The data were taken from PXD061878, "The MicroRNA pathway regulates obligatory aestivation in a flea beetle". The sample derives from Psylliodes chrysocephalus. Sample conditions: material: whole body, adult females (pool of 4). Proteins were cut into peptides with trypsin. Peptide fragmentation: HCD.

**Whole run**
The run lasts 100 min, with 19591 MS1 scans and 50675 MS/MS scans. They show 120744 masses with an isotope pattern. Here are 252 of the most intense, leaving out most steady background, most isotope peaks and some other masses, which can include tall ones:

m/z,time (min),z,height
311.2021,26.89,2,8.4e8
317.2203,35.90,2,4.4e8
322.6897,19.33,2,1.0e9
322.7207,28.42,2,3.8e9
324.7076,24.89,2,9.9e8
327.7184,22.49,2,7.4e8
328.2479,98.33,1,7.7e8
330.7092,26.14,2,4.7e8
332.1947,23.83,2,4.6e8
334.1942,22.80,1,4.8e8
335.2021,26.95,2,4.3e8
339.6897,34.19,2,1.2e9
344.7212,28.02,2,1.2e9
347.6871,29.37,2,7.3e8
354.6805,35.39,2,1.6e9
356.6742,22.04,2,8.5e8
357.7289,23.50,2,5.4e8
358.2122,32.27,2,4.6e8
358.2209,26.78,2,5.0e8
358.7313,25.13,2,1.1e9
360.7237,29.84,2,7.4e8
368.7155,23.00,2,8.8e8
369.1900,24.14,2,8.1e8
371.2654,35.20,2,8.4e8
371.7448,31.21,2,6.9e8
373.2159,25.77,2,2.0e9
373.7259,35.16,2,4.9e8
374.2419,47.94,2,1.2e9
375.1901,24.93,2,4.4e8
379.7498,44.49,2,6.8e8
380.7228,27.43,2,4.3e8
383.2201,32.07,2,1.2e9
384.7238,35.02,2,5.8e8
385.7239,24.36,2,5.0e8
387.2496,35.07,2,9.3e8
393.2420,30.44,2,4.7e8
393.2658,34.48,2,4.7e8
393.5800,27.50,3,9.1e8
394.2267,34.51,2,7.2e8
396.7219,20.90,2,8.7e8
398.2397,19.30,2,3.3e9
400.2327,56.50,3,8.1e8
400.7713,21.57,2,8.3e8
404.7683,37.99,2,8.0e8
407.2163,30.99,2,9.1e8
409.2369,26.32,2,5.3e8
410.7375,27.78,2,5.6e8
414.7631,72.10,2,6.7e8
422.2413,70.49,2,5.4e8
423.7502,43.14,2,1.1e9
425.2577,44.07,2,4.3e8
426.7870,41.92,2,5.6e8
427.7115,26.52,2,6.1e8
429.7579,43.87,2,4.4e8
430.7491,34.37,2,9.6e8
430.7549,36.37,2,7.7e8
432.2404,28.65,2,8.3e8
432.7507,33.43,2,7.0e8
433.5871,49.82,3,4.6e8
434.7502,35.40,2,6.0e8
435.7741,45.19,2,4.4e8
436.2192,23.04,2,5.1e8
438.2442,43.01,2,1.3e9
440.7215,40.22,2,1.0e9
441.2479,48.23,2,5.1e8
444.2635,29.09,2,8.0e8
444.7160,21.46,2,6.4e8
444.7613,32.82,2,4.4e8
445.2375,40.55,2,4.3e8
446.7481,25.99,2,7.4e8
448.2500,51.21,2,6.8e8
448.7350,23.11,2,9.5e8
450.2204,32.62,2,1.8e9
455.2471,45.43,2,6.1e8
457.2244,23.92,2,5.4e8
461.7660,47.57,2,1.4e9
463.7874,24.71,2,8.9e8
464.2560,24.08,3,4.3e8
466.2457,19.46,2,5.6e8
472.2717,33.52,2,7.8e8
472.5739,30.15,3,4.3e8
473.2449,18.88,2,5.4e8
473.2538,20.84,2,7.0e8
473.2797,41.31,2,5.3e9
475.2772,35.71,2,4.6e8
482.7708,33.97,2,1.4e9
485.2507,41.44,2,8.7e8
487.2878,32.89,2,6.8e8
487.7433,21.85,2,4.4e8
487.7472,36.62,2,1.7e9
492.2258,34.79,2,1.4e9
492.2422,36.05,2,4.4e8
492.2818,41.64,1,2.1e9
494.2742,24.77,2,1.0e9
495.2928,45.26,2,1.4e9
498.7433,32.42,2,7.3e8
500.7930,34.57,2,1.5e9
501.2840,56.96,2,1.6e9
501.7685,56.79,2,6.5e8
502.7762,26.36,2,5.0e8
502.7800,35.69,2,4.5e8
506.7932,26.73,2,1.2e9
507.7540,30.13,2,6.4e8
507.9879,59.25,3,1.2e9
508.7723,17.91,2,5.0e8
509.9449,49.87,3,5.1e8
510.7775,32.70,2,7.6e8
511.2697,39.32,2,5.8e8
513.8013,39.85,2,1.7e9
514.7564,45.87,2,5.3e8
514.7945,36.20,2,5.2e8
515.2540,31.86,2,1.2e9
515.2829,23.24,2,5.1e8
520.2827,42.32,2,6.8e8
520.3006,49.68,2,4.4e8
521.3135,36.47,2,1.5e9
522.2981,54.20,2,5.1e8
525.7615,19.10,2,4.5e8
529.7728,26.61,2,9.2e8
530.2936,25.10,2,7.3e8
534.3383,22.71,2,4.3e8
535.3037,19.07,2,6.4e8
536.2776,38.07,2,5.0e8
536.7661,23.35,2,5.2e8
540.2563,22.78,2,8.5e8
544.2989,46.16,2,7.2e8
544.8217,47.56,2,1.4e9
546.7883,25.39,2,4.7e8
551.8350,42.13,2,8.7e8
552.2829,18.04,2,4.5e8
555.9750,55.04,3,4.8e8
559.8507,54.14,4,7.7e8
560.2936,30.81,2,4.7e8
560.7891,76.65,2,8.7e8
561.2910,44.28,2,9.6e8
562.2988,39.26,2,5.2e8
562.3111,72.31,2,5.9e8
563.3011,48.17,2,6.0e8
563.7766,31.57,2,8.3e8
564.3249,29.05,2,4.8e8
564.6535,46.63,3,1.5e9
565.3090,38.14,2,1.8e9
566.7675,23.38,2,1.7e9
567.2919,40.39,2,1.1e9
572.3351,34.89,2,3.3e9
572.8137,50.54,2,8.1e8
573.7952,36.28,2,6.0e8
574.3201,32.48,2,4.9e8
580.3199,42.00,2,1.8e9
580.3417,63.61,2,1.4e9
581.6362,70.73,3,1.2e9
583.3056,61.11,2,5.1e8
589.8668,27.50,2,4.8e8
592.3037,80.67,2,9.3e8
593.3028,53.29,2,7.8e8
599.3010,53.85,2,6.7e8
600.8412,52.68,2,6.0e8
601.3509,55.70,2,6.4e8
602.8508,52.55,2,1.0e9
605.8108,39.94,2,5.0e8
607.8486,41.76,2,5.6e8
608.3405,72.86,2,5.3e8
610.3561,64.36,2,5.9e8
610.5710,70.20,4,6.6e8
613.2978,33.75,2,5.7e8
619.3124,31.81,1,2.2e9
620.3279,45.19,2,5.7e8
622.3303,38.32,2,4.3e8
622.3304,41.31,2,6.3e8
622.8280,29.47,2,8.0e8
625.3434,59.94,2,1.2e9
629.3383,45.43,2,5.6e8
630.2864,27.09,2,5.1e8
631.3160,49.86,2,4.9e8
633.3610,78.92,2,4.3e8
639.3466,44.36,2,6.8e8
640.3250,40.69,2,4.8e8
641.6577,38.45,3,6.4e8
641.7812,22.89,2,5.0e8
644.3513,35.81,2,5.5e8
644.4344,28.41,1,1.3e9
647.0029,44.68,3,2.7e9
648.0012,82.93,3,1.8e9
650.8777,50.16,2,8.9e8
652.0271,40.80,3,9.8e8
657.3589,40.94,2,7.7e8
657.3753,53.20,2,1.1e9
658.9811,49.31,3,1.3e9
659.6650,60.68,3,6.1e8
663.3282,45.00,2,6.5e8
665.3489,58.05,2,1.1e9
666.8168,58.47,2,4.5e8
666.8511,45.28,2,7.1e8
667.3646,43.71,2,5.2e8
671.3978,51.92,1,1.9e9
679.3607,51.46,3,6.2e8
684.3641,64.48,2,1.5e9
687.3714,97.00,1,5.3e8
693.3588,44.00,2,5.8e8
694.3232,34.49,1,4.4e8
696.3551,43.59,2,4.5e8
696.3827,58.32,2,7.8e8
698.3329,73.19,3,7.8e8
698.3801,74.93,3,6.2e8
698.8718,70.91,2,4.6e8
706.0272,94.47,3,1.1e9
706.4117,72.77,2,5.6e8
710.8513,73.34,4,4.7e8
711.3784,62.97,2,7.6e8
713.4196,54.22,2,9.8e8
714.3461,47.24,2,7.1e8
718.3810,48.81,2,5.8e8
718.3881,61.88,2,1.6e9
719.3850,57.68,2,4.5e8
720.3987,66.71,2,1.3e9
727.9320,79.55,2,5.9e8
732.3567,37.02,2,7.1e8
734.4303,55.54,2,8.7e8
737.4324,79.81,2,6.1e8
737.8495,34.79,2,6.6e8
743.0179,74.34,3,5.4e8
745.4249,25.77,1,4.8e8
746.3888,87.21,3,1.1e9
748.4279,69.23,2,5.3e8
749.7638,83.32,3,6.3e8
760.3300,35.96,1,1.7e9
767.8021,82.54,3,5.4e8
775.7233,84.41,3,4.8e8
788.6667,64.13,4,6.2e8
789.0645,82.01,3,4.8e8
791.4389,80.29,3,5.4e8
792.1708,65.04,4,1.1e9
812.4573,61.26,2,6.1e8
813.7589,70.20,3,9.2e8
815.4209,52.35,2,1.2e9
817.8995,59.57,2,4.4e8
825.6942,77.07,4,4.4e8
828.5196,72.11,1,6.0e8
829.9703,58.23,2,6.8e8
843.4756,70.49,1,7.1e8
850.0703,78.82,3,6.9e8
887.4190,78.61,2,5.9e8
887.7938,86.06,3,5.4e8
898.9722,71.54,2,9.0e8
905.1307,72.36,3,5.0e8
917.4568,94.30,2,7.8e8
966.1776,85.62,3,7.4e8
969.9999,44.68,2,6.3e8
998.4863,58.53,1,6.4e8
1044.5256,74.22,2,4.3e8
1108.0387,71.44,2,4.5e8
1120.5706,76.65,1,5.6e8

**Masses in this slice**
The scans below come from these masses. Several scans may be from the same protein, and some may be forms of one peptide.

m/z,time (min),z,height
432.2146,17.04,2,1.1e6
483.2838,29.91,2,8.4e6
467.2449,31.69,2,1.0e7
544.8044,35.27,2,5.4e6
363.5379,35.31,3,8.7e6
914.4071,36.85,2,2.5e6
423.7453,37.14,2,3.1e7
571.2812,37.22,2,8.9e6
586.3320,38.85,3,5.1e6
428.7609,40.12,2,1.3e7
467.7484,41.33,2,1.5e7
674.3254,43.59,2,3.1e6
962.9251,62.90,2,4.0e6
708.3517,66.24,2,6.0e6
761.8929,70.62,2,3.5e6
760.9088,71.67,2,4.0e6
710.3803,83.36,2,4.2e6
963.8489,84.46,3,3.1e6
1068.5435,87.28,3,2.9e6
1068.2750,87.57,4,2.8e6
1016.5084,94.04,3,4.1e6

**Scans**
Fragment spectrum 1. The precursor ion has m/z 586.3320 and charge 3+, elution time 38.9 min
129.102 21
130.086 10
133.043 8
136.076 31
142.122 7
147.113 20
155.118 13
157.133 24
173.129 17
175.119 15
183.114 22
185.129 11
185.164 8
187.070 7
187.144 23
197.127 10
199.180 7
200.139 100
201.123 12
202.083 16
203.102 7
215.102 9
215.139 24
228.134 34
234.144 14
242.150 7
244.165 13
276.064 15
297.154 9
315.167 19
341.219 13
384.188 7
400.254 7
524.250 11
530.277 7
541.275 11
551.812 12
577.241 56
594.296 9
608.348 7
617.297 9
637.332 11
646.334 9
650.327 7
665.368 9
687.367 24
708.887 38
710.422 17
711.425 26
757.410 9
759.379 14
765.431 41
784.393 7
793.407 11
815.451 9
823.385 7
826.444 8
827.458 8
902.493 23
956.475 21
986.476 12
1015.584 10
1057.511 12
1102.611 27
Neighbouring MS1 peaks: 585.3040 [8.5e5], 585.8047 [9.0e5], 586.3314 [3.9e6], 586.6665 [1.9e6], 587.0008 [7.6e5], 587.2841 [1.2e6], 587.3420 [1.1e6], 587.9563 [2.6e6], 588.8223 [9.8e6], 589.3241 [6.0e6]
Candidate: NLISNISISKPNELSK
Confidence: very high, 99%
Not ruled out: none
What each peak is: 147.113: y1, 234.144: y2, 687.367: y6, 902.493: y8, 1015.584: y9, 1102.611: y10, 551.812: y10++, 608.348: y11++, 665.368: y12++, 708.887: y13++, 765.431: y14++, 228.134: b2, 341.219: b3, 129.102: y1-H2O, 130.086: y1-NH3, 200.139: a2, 297.154: int. ISN-H2O, 315.167: int. ISN

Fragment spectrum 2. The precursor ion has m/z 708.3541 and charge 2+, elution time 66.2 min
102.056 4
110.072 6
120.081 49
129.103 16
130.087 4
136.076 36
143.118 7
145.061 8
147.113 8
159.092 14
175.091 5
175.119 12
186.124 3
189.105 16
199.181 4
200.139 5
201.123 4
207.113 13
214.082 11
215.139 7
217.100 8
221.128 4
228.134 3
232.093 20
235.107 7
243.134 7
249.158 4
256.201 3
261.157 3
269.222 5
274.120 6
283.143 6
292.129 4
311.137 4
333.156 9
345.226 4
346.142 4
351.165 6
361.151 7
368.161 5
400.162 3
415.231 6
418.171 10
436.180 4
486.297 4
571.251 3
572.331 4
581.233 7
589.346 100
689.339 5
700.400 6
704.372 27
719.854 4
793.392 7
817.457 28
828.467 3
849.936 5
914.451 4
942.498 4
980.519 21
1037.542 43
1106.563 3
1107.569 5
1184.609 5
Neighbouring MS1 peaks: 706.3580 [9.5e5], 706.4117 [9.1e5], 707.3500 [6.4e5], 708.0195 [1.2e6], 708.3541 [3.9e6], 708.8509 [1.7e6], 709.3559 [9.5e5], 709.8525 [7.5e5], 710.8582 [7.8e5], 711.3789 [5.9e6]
Candidate: SGSFGYIDPFGIR
Confidence: very high, 99%
Not ruled out: none
What each peak is: 175.119: y1, 345.226: y3, 589.346: y5, 704.372: y6, 817.457: y7, 980.519: y8, 1037.542: y9, 1184.609: y10, 145.061: b2, 232.093: b3, 436.180: b5, 214.082: b3-H2O, 361.151: b4-H2O, 418.171: b5-H2O, 581.233: b6-H2O, 207.113: int. SF-CO, 235.107: int. SF, 274.120: int. GSF-H2O, 292.129: int. GSF, 368.161: int. FGY, 415.231: int. PFGI, 120.081: Imm-F, 136.076: Imm-Y

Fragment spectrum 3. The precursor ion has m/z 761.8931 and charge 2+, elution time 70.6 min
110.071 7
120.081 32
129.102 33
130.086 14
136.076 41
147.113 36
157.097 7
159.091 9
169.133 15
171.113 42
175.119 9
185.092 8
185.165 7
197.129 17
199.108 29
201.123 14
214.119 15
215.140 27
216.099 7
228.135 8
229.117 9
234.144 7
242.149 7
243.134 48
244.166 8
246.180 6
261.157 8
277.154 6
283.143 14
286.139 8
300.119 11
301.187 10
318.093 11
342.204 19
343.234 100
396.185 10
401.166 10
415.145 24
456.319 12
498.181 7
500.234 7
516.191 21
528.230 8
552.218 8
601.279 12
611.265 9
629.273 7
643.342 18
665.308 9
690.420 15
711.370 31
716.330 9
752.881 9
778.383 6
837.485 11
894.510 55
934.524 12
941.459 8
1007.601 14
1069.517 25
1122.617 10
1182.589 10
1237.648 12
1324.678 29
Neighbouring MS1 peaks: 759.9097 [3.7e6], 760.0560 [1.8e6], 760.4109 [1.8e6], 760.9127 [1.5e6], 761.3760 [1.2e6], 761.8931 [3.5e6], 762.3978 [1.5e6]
Candidate: TPSDDIGFSFLPVK
Confidence: very high, 99%
Not ruled out: none
What each peak is: 147.113: y1, 246.180: y2, 343.234: y3, 456.319: y4, 690.420: y6, 837.485: y7, 894.510: y8, 1007.601: y9, 1122.617: y10, 1237.648: y11, 1324.678: y12, 711.370: y13++, 199.108: b2, 286.139: b3, 401.166: b4, 516.191: b5, 629.273: b6, 129.102: y1-H2O, 130.086: y1-NH3, 498.181: b5-H2O, 611.265: b6-H2O, 171.113: a2, 601.279: a6, 752.881: p-H2O++, 157.097: int. PS-CO, 169.133: int. PV-CO, 185.092: int. PS, 197.129: int. PV, 201.123: int. DI-CO, 229.117: int. DI, 300.119: int. PSD, 318.093: int. SDD, 415.145: int. PSDD, 528.230: int. PSDDI, 120.081: Imm-F

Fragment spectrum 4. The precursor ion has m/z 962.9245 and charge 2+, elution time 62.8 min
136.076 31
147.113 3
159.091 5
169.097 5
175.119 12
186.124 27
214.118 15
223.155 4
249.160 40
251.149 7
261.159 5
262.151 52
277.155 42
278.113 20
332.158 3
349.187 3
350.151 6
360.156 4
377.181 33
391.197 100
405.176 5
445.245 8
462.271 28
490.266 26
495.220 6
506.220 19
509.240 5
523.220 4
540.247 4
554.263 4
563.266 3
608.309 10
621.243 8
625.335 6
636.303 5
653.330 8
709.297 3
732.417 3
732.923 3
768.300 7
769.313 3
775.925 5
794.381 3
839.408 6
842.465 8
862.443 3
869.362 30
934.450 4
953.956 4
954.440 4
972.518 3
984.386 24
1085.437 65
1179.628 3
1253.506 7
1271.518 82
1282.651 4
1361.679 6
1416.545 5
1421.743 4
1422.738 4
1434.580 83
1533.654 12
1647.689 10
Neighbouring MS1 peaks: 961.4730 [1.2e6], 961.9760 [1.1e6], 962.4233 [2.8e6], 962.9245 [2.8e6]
Candidate: LYNVYWTDTFDEDSR selected as M+1
Confidence: very high, 99%
Not ruled out: none
What each peak is: 175.119: y1, 262.151: y2, 377.181: y3, 506.220: y4, 621.243: y5, 869.362: y7, 984.386: y8, 1085.437: y9, 1271.518: y10, 1434.580: y11, 1533.654: y12, 1647.689: y13, 277.155: b2, 391.197: b3, 490.266: b4, 653.330: b5, 839.408: b6, 1253.506: y10-H2O, 636.303: b5-NH3, 249.160: a2, 462.271: a4, 625.335: a5, 186.124: int. NV-CO, 214.118: int. NV, 278.113: int. YN, 350.151: int. YW, 540.247: int. YNVY, 136.076: Imm-Y, 159.091: Imm-W

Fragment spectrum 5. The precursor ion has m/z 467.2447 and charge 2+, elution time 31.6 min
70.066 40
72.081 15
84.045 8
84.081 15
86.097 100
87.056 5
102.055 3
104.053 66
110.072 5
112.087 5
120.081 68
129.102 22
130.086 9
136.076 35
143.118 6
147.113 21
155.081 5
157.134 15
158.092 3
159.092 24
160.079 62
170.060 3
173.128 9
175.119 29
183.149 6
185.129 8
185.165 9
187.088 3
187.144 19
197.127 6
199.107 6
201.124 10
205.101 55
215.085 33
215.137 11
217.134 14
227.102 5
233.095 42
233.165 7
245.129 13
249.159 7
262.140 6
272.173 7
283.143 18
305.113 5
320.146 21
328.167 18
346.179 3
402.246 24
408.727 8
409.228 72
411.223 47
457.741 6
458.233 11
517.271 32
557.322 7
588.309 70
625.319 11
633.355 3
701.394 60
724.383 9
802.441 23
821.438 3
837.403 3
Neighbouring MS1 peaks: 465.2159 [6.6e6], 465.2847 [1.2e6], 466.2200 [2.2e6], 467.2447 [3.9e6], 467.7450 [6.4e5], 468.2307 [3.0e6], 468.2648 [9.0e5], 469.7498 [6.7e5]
Candidate: MTLADLNR
Confidence: very high, 99%
Not ruled out: none
What each peak is: 175.119: y1, 402.246: y3, 517.271: y4, 588.309: y5, 701.394: y6, 802.441: y7, 233.095: b2, 346.179: b3, 158.092: y1-NH3, 215.085: b2-H2O, 328.167: b3-H2O, 205.101: a2, 157.134: int. LA-CO, 185.129: int. LA, 187.144: int. TL-CO, 197.127: int. TL-H2O, 215.137: int. TL, 86.097: Imm-L/I, 87.056: Imm-N, 104.053: Imm-M, 112.087: Imm-R-NH3

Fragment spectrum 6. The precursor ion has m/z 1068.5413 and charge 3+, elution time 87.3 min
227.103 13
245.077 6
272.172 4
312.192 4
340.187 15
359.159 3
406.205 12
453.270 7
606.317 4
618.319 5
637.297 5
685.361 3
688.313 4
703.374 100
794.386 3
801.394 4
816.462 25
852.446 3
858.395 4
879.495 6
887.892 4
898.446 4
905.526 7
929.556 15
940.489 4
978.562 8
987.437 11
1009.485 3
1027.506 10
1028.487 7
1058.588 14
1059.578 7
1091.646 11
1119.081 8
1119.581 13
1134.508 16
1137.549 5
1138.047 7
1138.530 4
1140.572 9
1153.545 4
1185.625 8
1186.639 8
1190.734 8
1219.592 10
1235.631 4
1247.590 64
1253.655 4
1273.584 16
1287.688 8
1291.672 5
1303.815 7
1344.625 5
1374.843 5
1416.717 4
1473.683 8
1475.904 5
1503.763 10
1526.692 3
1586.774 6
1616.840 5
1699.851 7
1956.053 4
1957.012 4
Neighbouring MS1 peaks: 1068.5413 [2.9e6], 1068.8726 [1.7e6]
Candidate: RNDLTEEEFIPEIISETQELLPSISGSR selected as M+1
Confidence: very high, 99%
Not ruled out: none
What each peak is: 406.205: y4, 606.317: y6, 703.374: y7, 816.462: y8, 929.556: y9, 1058.588: y10, 1186.639: y11, 1287.688: y12, 1416.717: y13, 1503.763: y14, 1616.840: y15, 1956.053: y18, 858.395: b7, 987.437: b8, 1134.508: b9, 1247.590: b10, 1344.625: b11, 1473.683: b12, 1586.774: b13, 1699.851: b14, 1137.549: b19++, 685.361: y7-H2O, 1219.592: a10, 227.103: int. PE, 340.187: int. IPE, 453.270: int. IPEI, 1138.047: b19++ isotope

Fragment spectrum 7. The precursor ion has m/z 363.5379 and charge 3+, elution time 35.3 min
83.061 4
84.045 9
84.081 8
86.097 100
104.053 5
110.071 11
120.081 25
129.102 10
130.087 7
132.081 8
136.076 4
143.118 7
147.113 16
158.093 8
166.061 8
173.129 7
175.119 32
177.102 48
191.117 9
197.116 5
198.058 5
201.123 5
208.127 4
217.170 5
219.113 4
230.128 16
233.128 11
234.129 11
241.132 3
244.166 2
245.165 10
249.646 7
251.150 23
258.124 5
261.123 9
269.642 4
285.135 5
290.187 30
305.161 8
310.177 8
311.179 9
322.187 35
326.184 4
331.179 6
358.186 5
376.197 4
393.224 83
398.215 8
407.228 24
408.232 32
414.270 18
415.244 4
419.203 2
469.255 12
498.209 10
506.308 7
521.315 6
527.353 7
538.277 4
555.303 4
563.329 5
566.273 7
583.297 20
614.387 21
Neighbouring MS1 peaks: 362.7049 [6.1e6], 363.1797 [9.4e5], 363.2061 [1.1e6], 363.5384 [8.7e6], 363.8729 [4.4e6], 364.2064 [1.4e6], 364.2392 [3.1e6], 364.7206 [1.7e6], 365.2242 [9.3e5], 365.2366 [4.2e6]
Candidate: IHFQGLAFR
Confidence: very high, 99%
Not ruled out: none
What each peak is: 175.119: y1, 322.187: y2, 393.224: y3, 197.116: y3++, 506.308: y4, 563.329: y5, 251.150: b2, 398.215: b3, 583.297: b5, 158.093: y1-NH3, 305.161: y2-NH3, 376.197: y3-NH3, 566.273: b5-NH3, 555.303: a5, 191.117: int. AF-CO, 219.113: int. AF, 285.135: int. HF, 84.045: Imm-Q-NH3, 86.097: Imm-L/I, 110.071: Imm-H, 120.081: Imm-F

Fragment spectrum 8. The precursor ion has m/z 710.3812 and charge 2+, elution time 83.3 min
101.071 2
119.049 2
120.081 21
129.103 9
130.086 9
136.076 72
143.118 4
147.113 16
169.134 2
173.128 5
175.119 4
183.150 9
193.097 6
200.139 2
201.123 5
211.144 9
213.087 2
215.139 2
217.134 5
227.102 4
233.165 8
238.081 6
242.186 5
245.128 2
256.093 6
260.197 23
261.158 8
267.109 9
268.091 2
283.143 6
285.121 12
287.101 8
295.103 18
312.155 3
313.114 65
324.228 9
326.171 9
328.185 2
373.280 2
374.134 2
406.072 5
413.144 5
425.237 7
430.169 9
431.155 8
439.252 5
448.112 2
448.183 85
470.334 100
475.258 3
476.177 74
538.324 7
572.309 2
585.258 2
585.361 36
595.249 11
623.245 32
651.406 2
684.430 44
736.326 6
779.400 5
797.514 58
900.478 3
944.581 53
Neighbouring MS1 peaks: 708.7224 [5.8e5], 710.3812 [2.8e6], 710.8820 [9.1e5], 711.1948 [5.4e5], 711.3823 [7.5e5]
Candidate: (pyro)-QGSGYFLVDPILK
Confidence: very high, 99%
Not ruled out: none
What each peak is: 147.113: y1, 260.197: y2, 373.280: y3, 470.334: y4, 585.361: y5, 684.430: y6, 797.514: y7, 944.581: y8, 256.093: b3, 313.114: b4, 476.177: b5, 623.245: b6, 736.326: b7, 129.103: y1-H2O, 130.086: y1-NH3, 242.186: y2-H2O, 238.081: b3-H2O, 295.103: b4-H2O, 285.121: a4, 448.183: a5, 595.249: a6, 183.150: int. PI-CO, 211.144: int. PI, 213.087: int. DP, 233.165: int. FL-CO, 261.158: int. FL, 312.155: int. VDP, 324.228: int. PIL, 326.171: int. DPI, 328.185: int. LVD, 425.237: int. LVDP, 439.252: int. DPIL, 475.258: int. FLVD, 101.071: Imm-Q, 120.081: Imm-F, 136.076: Imm-Y

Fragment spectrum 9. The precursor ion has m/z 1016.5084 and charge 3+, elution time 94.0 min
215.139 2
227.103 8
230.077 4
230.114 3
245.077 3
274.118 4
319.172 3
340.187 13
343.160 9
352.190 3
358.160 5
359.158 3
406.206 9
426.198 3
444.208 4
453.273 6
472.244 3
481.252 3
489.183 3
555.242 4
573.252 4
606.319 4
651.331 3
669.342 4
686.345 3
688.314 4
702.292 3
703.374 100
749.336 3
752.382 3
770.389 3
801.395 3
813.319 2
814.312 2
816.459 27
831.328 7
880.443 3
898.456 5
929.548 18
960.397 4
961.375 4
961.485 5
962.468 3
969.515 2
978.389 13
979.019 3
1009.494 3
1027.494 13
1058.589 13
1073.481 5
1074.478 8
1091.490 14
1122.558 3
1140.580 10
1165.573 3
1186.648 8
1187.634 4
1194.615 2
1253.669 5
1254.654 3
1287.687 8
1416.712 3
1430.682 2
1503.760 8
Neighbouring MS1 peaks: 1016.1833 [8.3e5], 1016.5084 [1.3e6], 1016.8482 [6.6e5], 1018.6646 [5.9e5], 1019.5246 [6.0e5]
Candidate: NDLTEEEFIPEIISETQELLPSISGSR selected as M+1
Confidence: very high, 99%
Not ruled out: none
What each peak is: 319.172: y3, 406.206: y4, 606.319: y6, 703.374: y7, 352.190: y7++, 816.459: y8, 929.548: y9, 1058.589: y10, 1186.648: y11, 1287.687: y12, 1416.712: y13, 1503.760: y14, 752.382: y14++, 230.077: b2, 343.160: b3, 444.208: b4, 573.252: b5, 702.292: b6, 831.328: b7, 978.389: b8, 1091.490: b9, 1430.682: b12, 686.345: y7-NH3, 969.515: y18-H2O++, 426.198: b4-H2O, 555.242: b5-H2O, 813.319: b7-H2O, 814.312: b7-NH3, 960.397: b8-H2O, 961.375: b8-NH3, 1073.481: b9-H2O, 1074.478: b9-NH3, 215.139: int. LT, 227.103: int. PE, 230.114: int. TQ, 340.187: int. IPE, 359.158: int. ETQ, 453.273: int. IPEI, 489.183: int. TEEE, 669.342: int. PEIISE

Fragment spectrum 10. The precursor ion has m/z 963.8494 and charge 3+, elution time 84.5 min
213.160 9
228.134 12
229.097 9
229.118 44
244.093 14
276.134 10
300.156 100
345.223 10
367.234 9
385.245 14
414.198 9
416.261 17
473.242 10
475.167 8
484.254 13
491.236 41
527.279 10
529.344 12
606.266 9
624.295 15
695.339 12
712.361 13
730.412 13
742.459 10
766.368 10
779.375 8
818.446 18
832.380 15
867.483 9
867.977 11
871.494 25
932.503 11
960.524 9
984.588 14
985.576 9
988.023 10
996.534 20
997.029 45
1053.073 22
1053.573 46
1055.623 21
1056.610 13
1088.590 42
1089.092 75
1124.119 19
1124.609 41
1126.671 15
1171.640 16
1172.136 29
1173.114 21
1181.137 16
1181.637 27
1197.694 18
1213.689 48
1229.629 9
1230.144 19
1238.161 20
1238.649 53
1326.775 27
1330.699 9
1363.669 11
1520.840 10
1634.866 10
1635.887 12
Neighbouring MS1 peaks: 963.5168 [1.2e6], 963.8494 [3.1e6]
Candidate: LDALNNAAIEEVN(deam)GHLSAAIENVIAGIR selected as M+1
Confidence: high, 85%
Not ruled out: other - very low, 15%
What each peak is: 345.223: y3, 416.261: y4, 529.344: y5, 742.459: y7, 871.494: y8, 984.588: y9, 1055.623: y10, 1126.671: y11, 1213.689: y12, 1326.775: y13, 1520.840: y15, 1635.887: y16, 818.446: y16++, 867.977: y17++, 932.503: y18++, 997.029: y19++, 1053.573: y20++, 1089.092: y21++, 1124.609: y22++, 1181.637: y23++, 1238.649: y24++, 1330.699: y26++, 229.118: b2, 300.156: b3, 527.279: b5, 712.361: b7, 988.023: y19-H2O++, 1173.114: y23-NH3++, 1229.629: y24-H2O++, 1230.144: y24-NH3++, 624.295: b6-NH3, 695.339: b7-NH3, 766.368: b8-NH3, 213.160: int. VI, 228.134: int. LN, 244.093: int. EN, 414.198: int. DALN

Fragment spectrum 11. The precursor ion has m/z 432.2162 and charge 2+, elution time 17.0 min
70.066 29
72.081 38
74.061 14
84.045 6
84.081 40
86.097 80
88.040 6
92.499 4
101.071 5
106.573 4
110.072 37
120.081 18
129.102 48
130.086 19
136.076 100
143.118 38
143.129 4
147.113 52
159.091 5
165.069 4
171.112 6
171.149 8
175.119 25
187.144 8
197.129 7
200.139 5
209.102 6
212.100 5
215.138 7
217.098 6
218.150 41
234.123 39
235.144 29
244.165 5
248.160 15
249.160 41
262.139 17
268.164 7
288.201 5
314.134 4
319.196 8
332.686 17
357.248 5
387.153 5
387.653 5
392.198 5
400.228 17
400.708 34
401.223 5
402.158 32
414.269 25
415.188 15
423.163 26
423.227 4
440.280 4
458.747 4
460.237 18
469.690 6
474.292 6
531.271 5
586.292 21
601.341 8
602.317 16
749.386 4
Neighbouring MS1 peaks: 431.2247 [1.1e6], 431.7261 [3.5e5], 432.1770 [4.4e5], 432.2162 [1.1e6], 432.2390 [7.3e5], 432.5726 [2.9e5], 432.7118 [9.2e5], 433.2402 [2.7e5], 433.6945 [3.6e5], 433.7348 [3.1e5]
Candidate: NFAAPDTK
Confidence: high, 95%
Not ruled out: none
What each peak is: 147.113: y1, 248.160: y2, 460.237: y4, 531.271: y5, 602.317: y6, 749.386: y7, 129.102: y1-H2O, 130.086: y1-NH3, 234.123: a2, 70.066: Imm-P, 74.061: Imm-T, 84.081: Imm-K-NH3, 88.040: Imm-D, 120.081: Imm-F

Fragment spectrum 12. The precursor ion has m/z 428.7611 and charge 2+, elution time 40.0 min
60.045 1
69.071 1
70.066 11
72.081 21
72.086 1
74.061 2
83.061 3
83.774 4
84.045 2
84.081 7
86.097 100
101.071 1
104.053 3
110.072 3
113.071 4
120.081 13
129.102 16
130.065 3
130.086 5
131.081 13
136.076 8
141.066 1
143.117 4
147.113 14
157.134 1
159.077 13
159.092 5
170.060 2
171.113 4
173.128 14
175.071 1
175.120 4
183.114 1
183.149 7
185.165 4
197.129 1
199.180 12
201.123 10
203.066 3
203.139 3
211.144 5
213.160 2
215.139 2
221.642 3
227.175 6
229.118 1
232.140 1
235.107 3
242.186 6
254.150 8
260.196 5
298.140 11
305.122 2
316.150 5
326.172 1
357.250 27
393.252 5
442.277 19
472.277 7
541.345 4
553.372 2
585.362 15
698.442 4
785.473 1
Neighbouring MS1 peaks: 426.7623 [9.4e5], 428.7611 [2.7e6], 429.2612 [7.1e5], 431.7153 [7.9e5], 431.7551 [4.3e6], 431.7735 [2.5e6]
Candidate: ASILDPLK
Confidence: very high, 99%
Not ruled out: none
What each peak is: 147.113: y1, 260.196: y2, 357.250: y3, 472.277: y4, 585.362: y5, 698.442: y6, 785.473: y7, 159.077: b2, 129.102: y1-H2O, 130.086: y1-NH3, 242.186: y2-H2O, 141.066: b2-H2O, 254.150: b3-H2O, 131.081: a2, 173.128: int. SI-CO, 183.114: int. SI-H2O, 183.149: int. PL-CO, 199.180: int. IL-CO, 201.123: int. SI, 211.144: int. PL, 227.175: int. IL, 229.118: int. LD, 326.172: int. LDP, 60.045: Imm-S, 70.066: Imm-P, 84.081: Imm-K-NH3, 86.097: Imm-L/I

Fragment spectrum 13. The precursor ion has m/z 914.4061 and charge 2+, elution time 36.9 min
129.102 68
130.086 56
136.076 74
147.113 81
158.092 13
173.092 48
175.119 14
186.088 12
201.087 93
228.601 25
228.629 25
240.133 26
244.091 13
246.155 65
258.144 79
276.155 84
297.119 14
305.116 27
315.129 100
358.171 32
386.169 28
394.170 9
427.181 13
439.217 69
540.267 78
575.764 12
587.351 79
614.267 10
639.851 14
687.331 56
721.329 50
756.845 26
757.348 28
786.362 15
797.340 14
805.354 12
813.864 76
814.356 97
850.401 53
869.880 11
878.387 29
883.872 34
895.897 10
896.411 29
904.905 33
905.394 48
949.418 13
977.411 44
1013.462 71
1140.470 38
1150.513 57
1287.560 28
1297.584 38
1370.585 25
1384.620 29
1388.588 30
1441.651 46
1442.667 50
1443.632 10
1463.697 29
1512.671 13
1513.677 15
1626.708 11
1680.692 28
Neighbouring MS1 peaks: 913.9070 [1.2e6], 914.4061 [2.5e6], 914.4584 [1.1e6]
Candidate: AENAGSFHYYFTYEK selected as M+1
Confidence: very high, 99%
Not ruled out: none
What each peak is: 147.113: y1, 276.155: y2, 439.217: y3, 540.267: y4, 687.331: y5, 850.401: y6, 1013.462: y7, 1150.513: y8, 575.764: y8++, 1297.584: y9, 1384.620: y10, 1441.651: y11, 721.329: y11++, 1512.671: y12, 756.845: y12++, 1626.708: y13, 813.864: y13++, 878.387: y14++, 201.087: b2, 315.129: b3, 386.169: b4, 814.356: b8, 977.411: b9, 1140.470: b10, 1287.560: b11, 1388.588: b12, 1680.692: b14, 129.102: y1-H2O, 130.086: y1-NH3, 258.144: y2-H2O, 805.354: y13-NH3++, 869.880: y14-NH3++, 297.119: b3-H2O, 1370.585: b12-H2O, 173.092: a2, 358.171: a4, 949.418: a9, 904.905: p-H2O++, 905.394: p-NH3++, 158.092: int. NA-CO, 186.088: int. NA, 244.091: int. EN, 136.076: Imm-Y, 757.348: y12++ isotope, 1513.677: y12 isotope

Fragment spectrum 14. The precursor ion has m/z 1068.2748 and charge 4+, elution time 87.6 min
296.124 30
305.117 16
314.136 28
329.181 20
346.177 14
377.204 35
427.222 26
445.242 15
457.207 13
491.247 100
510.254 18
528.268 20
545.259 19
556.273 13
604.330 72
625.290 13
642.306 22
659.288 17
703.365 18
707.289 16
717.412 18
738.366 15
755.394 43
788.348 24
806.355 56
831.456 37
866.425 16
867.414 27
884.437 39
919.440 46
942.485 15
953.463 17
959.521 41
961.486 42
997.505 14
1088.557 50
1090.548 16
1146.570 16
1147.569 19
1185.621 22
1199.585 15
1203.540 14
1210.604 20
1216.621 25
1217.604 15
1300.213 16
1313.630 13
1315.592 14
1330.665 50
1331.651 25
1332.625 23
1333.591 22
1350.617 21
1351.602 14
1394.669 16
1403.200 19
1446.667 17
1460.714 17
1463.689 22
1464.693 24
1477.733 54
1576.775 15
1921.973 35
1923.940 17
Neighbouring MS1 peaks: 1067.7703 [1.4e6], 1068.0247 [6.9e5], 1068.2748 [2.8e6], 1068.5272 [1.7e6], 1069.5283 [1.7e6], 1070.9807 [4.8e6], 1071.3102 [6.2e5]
Candidate: VIDDDTFITNSELPSELTNIEPTFVFNQEQNIINTEK selected as M+2
Confidence: moderate, 80%
Not ruled out: VIDDDTFITN(deam)SELPSELTNIEPTFVFNQEQNIINTEK selected as M+1 - very low, 5%; other - very low, 15%
What each peak is under the best match: 377.204: y3, 491.247: y4, 604.330: y5, 717.412: y6, 831.456: y7, 959.521: y8, 1088.557: y9, 1216.621: y10, 1330.665: y11, 1477.733: y12, 1921.973: y16, 961.486: y16++, 1403.200: y24++, 659.288: b6, 806.355: b7, 919.440: b8, 1350.617: b12, 1463.689: b13, 942.485: y8-NH3, 1199.585: y10-NH3, 1313.630: y11-NH3, 1460.714: y12-NH3, 788.348: b7-H2O, 1333.591: b12-NH3, 1446.667: b13-NH3, 296.124: int. PSE-H2O, 314.136: int. PSE, 329.181: int. ITN, 346.177: int. PTF, 445.242: int. PTFV, 528.268: int. PSELT, 642.306: int. PSELTN, 1464.693: b13 isotope

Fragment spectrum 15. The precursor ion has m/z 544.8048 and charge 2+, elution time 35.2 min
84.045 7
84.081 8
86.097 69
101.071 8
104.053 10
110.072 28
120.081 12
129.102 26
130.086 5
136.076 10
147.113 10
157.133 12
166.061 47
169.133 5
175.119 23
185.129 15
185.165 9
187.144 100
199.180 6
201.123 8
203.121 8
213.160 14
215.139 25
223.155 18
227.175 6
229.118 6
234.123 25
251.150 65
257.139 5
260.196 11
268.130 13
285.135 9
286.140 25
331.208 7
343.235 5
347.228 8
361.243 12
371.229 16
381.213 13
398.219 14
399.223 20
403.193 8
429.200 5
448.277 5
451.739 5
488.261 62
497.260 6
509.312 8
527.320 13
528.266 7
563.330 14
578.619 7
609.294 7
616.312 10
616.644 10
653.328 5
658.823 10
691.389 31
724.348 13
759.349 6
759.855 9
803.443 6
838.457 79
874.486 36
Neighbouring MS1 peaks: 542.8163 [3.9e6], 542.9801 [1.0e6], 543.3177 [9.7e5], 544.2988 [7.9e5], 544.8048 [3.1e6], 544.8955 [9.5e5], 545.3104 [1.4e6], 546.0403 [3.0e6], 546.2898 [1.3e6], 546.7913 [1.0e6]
Same neutral mass as scan 7, at another charge and at about the same time. Shared peaks include that scan's b2, b3, y1 and y5.
Candidate: IHFQGLAFR
Confidence: very high, 99%
Not ruled out: none
What each peak is: 175.119: y1, 563.330: y5, 691.389: y6, 838.457: y7, 488.261: y8++, 251.150: b2, 398.219: b3, 223.155: a2, 84.045: Imm-Q-NH3, 86.097: Imm-L/I, 101.071: Imm-Q, 110.072: Imm-H, 120.081: Imm-F

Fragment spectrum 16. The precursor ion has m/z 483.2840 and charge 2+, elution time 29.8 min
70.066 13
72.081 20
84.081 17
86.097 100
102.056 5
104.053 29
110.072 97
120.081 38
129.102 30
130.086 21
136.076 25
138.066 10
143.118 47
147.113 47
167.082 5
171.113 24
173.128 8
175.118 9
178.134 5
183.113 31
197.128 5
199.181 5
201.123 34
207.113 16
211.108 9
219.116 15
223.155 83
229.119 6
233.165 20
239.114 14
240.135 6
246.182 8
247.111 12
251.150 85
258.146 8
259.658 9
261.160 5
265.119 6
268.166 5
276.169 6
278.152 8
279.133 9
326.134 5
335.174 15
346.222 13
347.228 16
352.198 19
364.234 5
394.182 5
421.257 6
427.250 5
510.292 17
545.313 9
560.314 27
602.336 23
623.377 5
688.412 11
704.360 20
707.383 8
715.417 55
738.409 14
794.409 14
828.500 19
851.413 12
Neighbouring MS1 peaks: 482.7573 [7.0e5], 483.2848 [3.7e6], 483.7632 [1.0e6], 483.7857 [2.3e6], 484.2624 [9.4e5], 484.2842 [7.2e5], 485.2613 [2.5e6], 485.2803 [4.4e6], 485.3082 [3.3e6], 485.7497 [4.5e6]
Candidate: HLLGPLGMK
Confidence: very high, 99%
Not ruled out: none
What each peak is: 147.113: y1, 278.152: y2, 335.174: y3, 545.313: y5, 602.336: y6, 715.417: y7, 828.500: y8, 251.150: b2, 364.234: b3, 421.257: b4, 259.658: b5++, 688.412: b7, 129.102: y1-H2O, 130.086: y1-NH3, 346.222: b3-H2O, 223.155: a2, 143.118: int. LG-CO, 171.113: int. LG, 268.166: int. LGP, 70.066: Imm-P, 84.081: Imm-K-NH3, 86.097: Imm-L/I, 104.053: Imm-M, 110.072: Imm-H

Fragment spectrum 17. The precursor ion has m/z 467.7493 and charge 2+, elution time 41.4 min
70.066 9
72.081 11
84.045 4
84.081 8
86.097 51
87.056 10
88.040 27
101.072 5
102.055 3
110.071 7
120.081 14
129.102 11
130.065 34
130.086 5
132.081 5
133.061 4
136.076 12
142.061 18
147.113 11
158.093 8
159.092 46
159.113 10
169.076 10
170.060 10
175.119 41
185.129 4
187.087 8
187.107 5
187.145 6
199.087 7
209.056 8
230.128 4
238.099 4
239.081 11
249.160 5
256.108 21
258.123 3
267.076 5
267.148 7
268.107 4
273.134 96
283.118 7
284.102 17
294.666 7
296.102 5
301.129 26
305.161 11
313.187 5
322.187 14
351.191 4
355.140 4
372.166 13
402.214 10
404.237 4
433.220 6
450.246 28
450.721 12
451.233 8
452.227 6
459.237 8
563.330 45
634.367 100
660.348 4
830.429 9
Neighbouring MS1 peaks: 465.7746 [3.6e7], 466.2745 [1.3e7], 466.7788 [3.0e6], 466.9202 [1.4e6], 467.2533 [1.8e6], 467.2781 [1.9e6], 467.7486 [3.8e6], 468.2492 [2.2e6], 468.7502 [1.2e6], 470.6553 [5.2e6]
Candidate: NWAIQFR
Confidence: very high, 99%
Not ruled out: none
What each peak is: 175.119: y1, 322.187: y2, 450.246: y3, 563.330: y4, 634.367: y5, 301.129: b2, 372.166: b3, 158.093: y1-NH3, 305.161: y2-NH3, 433.220: y3-NH3, 402.214: y6-NH3++, 283.118: b2-H2O, 284.102: b2-NH3, 355.140: b3-NH3, 87.056: a1, 273.134: a2, 459.237: p-NH3++, 185.129: int. AI, 230.128: int. WA-CO, 258.123: int. WA, 313.187: int. AIQ, 84.045: Imm-Q-NH3, 86.097: Imm-L/I, 101.072: Imm-Q, 120.081: Imm-F, 159.092: Imm-W

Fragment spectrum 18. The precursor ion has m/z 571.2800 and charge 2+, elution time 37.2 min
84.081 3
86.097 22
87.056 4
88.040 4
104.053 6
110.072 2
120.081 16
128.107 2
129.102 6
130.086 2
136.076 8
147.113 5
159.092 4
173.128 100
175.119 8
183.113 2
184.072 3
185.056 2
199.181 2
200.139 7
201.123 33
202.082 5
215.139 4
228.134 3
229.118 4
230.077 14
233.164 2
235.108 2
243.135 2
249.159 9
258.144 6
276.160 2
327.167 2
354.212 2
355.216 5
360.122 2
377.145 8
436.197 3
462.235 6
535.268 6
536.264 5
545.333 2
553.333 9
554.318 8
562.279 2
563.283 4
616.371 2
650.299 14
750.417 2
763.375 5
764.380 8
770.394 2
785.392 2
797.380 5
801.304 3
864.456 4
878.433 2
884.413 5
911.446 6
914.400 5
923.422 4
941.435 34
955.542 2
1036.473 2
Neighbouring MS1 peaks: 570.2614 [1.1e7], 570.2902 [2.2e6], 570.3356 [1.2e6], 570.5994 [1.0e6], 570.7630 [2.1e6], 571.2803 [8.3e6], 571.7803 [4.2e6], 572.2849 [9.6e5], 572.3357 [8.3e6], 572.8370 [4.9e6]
Candidate: SLGSFSTWEK
Confidence: very high, 99%
Not ruled out: none
What each peak is: 147.113: y1, 276.160: y2, 462.235: y3, 563.283: y4, 797.380: y6, 884.413: y7, 941.435: y8, 201.123: b2, 258.144: b3, 129.102: y1-H2O, 130.086: y1-NH3, 923.422: y8-H2O, 183.113: b2-H2O, 327.167: b4-H2O, 173.128: a2, 562.279: p-H2O++, 235.108: int. SF, 84.081: Imm-K-NH3, 86.097: Imm-L/I, 120.081: Imm-F, 159.092: Imm-W

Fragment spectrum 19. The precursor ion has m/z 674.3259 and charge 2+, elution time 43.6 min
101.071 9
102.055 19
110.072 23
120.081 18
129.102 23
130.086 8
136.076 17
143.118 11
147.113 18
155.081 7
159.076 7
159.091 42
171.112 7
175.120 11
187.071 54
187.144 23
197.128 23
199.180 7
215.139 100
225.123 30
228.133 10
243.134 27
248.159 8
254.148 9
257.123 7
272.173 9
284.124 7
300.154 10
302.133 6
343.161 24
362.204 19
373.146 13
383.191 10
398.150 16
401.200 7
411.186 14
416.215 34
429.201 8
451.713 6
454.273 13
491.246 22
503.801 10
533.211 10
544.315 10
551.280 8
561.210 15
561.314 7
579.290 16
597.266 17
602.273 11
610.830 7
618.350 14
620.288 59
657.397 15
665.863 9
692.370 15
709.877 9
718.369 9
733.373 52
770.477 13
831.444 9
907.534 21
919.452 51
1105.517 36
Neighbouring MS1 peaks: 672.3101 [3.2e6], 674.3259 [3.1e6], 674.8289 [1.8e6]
Candidate: E(me)VGEWIEENTK
Confidence: high, 90%
Not ruled out: none
What each peak is: 147.113: y1, 248.159: y2, 362.204: y3, 491.246: y4, 620.288: y5, 733.373: y6, 919.452: y7, 1105.517: y9, 243.134: b2, 300.154: b3, 429.201: b4, 129.102: y1-H2O, 130.086: y1-NH3, 602.273: y5-H2O, 302.133: y5-NH3++, 451.713: y7-NH3++, 225.123: b2-H2O, 411.186: b4-H2O, 597.266: b5-H2O, 215.139: a2, 401.200: a4, 159.076: int. GE-CO, 187.071: int. GE, 102.055: Imm-E, 159.091: Imm-W

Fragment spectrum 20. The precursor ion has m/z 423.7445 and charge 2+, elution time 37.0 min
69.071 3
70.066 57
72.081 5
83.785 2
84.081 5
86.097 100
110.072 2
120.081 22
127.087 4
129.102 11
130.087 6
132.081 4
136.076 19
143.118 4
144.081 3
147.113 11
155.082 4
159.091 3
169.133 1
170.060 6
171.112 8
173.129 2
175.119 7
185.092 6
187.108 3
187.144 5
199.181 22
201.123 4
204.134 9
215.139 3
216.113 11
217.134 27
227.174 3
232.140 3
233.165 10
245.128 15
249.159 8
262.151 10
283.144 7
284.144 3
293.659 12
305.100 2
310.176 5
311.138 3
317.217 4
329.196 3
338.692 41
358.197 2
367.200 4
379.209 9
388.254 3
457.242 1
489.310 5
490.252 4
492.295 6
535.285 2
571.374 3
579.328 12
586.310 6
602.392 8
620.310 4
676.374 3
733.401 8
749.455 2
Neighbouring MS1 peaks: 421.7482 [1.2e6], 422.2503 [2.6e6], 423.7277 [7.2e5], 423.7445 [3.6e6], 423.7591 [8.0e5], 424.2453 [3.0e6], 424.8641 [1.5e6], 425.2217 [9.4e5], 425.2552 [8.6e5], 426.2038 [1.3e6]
Candidate: IGPSLFGR
Confidence: very high, 99%
Not ruled out: none
What each peak is: 175.119: y1, 232.140: y2, 379.209: y3, 492.295: y4, 579.328: y5, 676.374: y6, 338.692: y6++, 733.401: y7, 367.200: y7++, 171.112: b2, 358.197: y7-H2O++, 143.118: a2, 127.087: int. GP-CO, 155.082: int. GP, 173.129: int. SL-CO, 185.092: int. PS, 201.123: int. SL, 70.066: Imm-P, 86.097: Imm-L/I, 120.081: Imm-F

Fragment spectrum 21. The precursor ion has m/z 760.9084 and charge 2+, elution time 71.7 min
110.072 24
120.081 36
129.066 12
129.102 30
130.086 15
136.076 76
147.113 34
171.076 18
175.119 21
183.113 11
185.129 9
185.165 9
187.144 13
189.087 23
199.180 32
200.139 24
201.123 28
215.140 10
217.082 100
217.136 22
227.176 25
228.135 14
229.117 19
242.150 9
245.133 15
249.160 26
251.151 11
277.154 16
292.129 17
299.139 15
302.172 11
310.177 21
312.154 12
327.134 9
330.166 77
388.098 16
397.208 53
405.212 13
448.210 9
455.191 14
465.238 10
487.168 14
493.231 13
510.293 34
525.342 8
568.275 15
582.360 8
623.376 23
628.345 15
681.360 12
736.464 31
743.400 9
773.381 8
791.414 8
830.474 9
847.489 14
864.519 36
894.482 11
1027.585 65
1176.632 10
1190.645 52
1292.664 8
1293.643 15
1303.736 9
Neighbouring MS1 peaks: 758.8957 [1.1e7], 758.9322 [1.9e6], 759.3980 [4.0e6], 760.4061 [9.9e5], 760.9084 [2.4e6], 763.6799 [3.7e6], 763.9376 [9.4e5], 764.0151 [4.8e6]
Candidate: none found

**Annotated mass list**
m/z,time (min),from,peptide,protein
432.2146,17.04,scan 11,NFAAPDTK,4-alpha-glucanotransferase (A0A9P0G975)
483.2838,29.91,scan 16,HLLGPLGMK,4-alpha-glucanotransferase (A0A9P0G975)
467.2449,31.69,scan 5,MTLADLNR,4-alpha-glucanotransferase (A0A9P0G975)
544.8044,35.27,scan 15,IHFQGLAFR,4-alpha-glucanotransferase (A0A9P0G975)
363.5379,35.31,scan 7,IHFQGLAFR,4-alpha-glucanotransferase (A0A9P0G975)
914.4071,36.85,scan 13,AENAGSFHYYFTYEK selected as M+1,4-alpha-glucanotransferase (A0A9P0G975)
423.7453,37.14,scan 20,IGPSLFGR,4-alpha-glucanotransferase (A0A9P0G975)
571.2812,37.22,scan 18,SLGSFSTWEK,4-alpha-glucanotransferase (A0A9P0G975)
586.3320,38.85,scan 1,NLISNISISKPNELSK,4-alpha-glucanotransferase (A0A9P0G975)
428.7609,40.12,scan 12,ASILDPLK,4-alpha-glucanotransferase (A0A9P0G975)
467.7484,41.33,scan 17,NWAIQFR,4-alpha-glucanotransferase (A0A9P0G975)
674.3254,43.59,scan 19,E(me)VGEWIEENTK,4-alpha-glucanotransferase (A0A9P0G975)
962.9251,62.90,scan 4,LYNVYWTDTFDEDSR selected as M+1,4-alpha-glucanotransferase (A0A9P0G975)
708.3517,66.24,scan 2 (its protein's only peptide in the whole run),SGSFGYIDPFGIR,Cuticle protein (A0A9P0CRG1) (rests on one peptide)
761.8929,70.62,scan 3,TPSDDIGFSFLPVK,4-alpha-glucanotransferase (A0A9P0G975)
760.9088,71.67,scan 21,no label,-
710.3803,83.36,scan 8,(pyro)-QGSGYFLVDPILK,4-alpha-glucanotransferase (A0A9P0G975)
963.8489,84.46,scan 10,LDALNNAAIEEVN(deam)GHLSAAIENVIAGIR selected as M+1,4-alpha-glucanotransferase (A0A9P0G975)
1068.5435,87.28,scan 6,RNDLTEEEFIPEIISETQELLPSISGSR selected as M+1,4-alpha-glucanotransferase (A0A9P0G975)
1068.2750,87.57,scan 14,VIDDDTFITNSELPSELTNIEPTFVFNQEQNIINTEK selected as M+2 (uncertain),4-alpha-glucanotransferase (A0A9P0G975)
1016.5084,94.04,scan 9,NDLTEEEFIPEIISETQELLPSISGSR selected as M+1,4-alpha-glucanotransferase (A0A9P0G975)

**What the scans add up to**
- Scans 1, 3, 4, 5, 6, 7, 8, 9, 10, 11, 12, 13, 14, 15, 16, 17, 18, 19 and 20: 18 peptides of 4-alpha-glucanotransferase (PSYICH_LOCUS3778, A0A9P0G975). These scans cover residues 192-205, 510-546, 555-582, 637-651, 700-714, 721-733, 754-763, 909-916, 976-990, 1002-1029, 1093-1100, 1498-1513, 1518-1525, 1603-1613, 1755-1763 and 1952-1960 of its 2276 residues.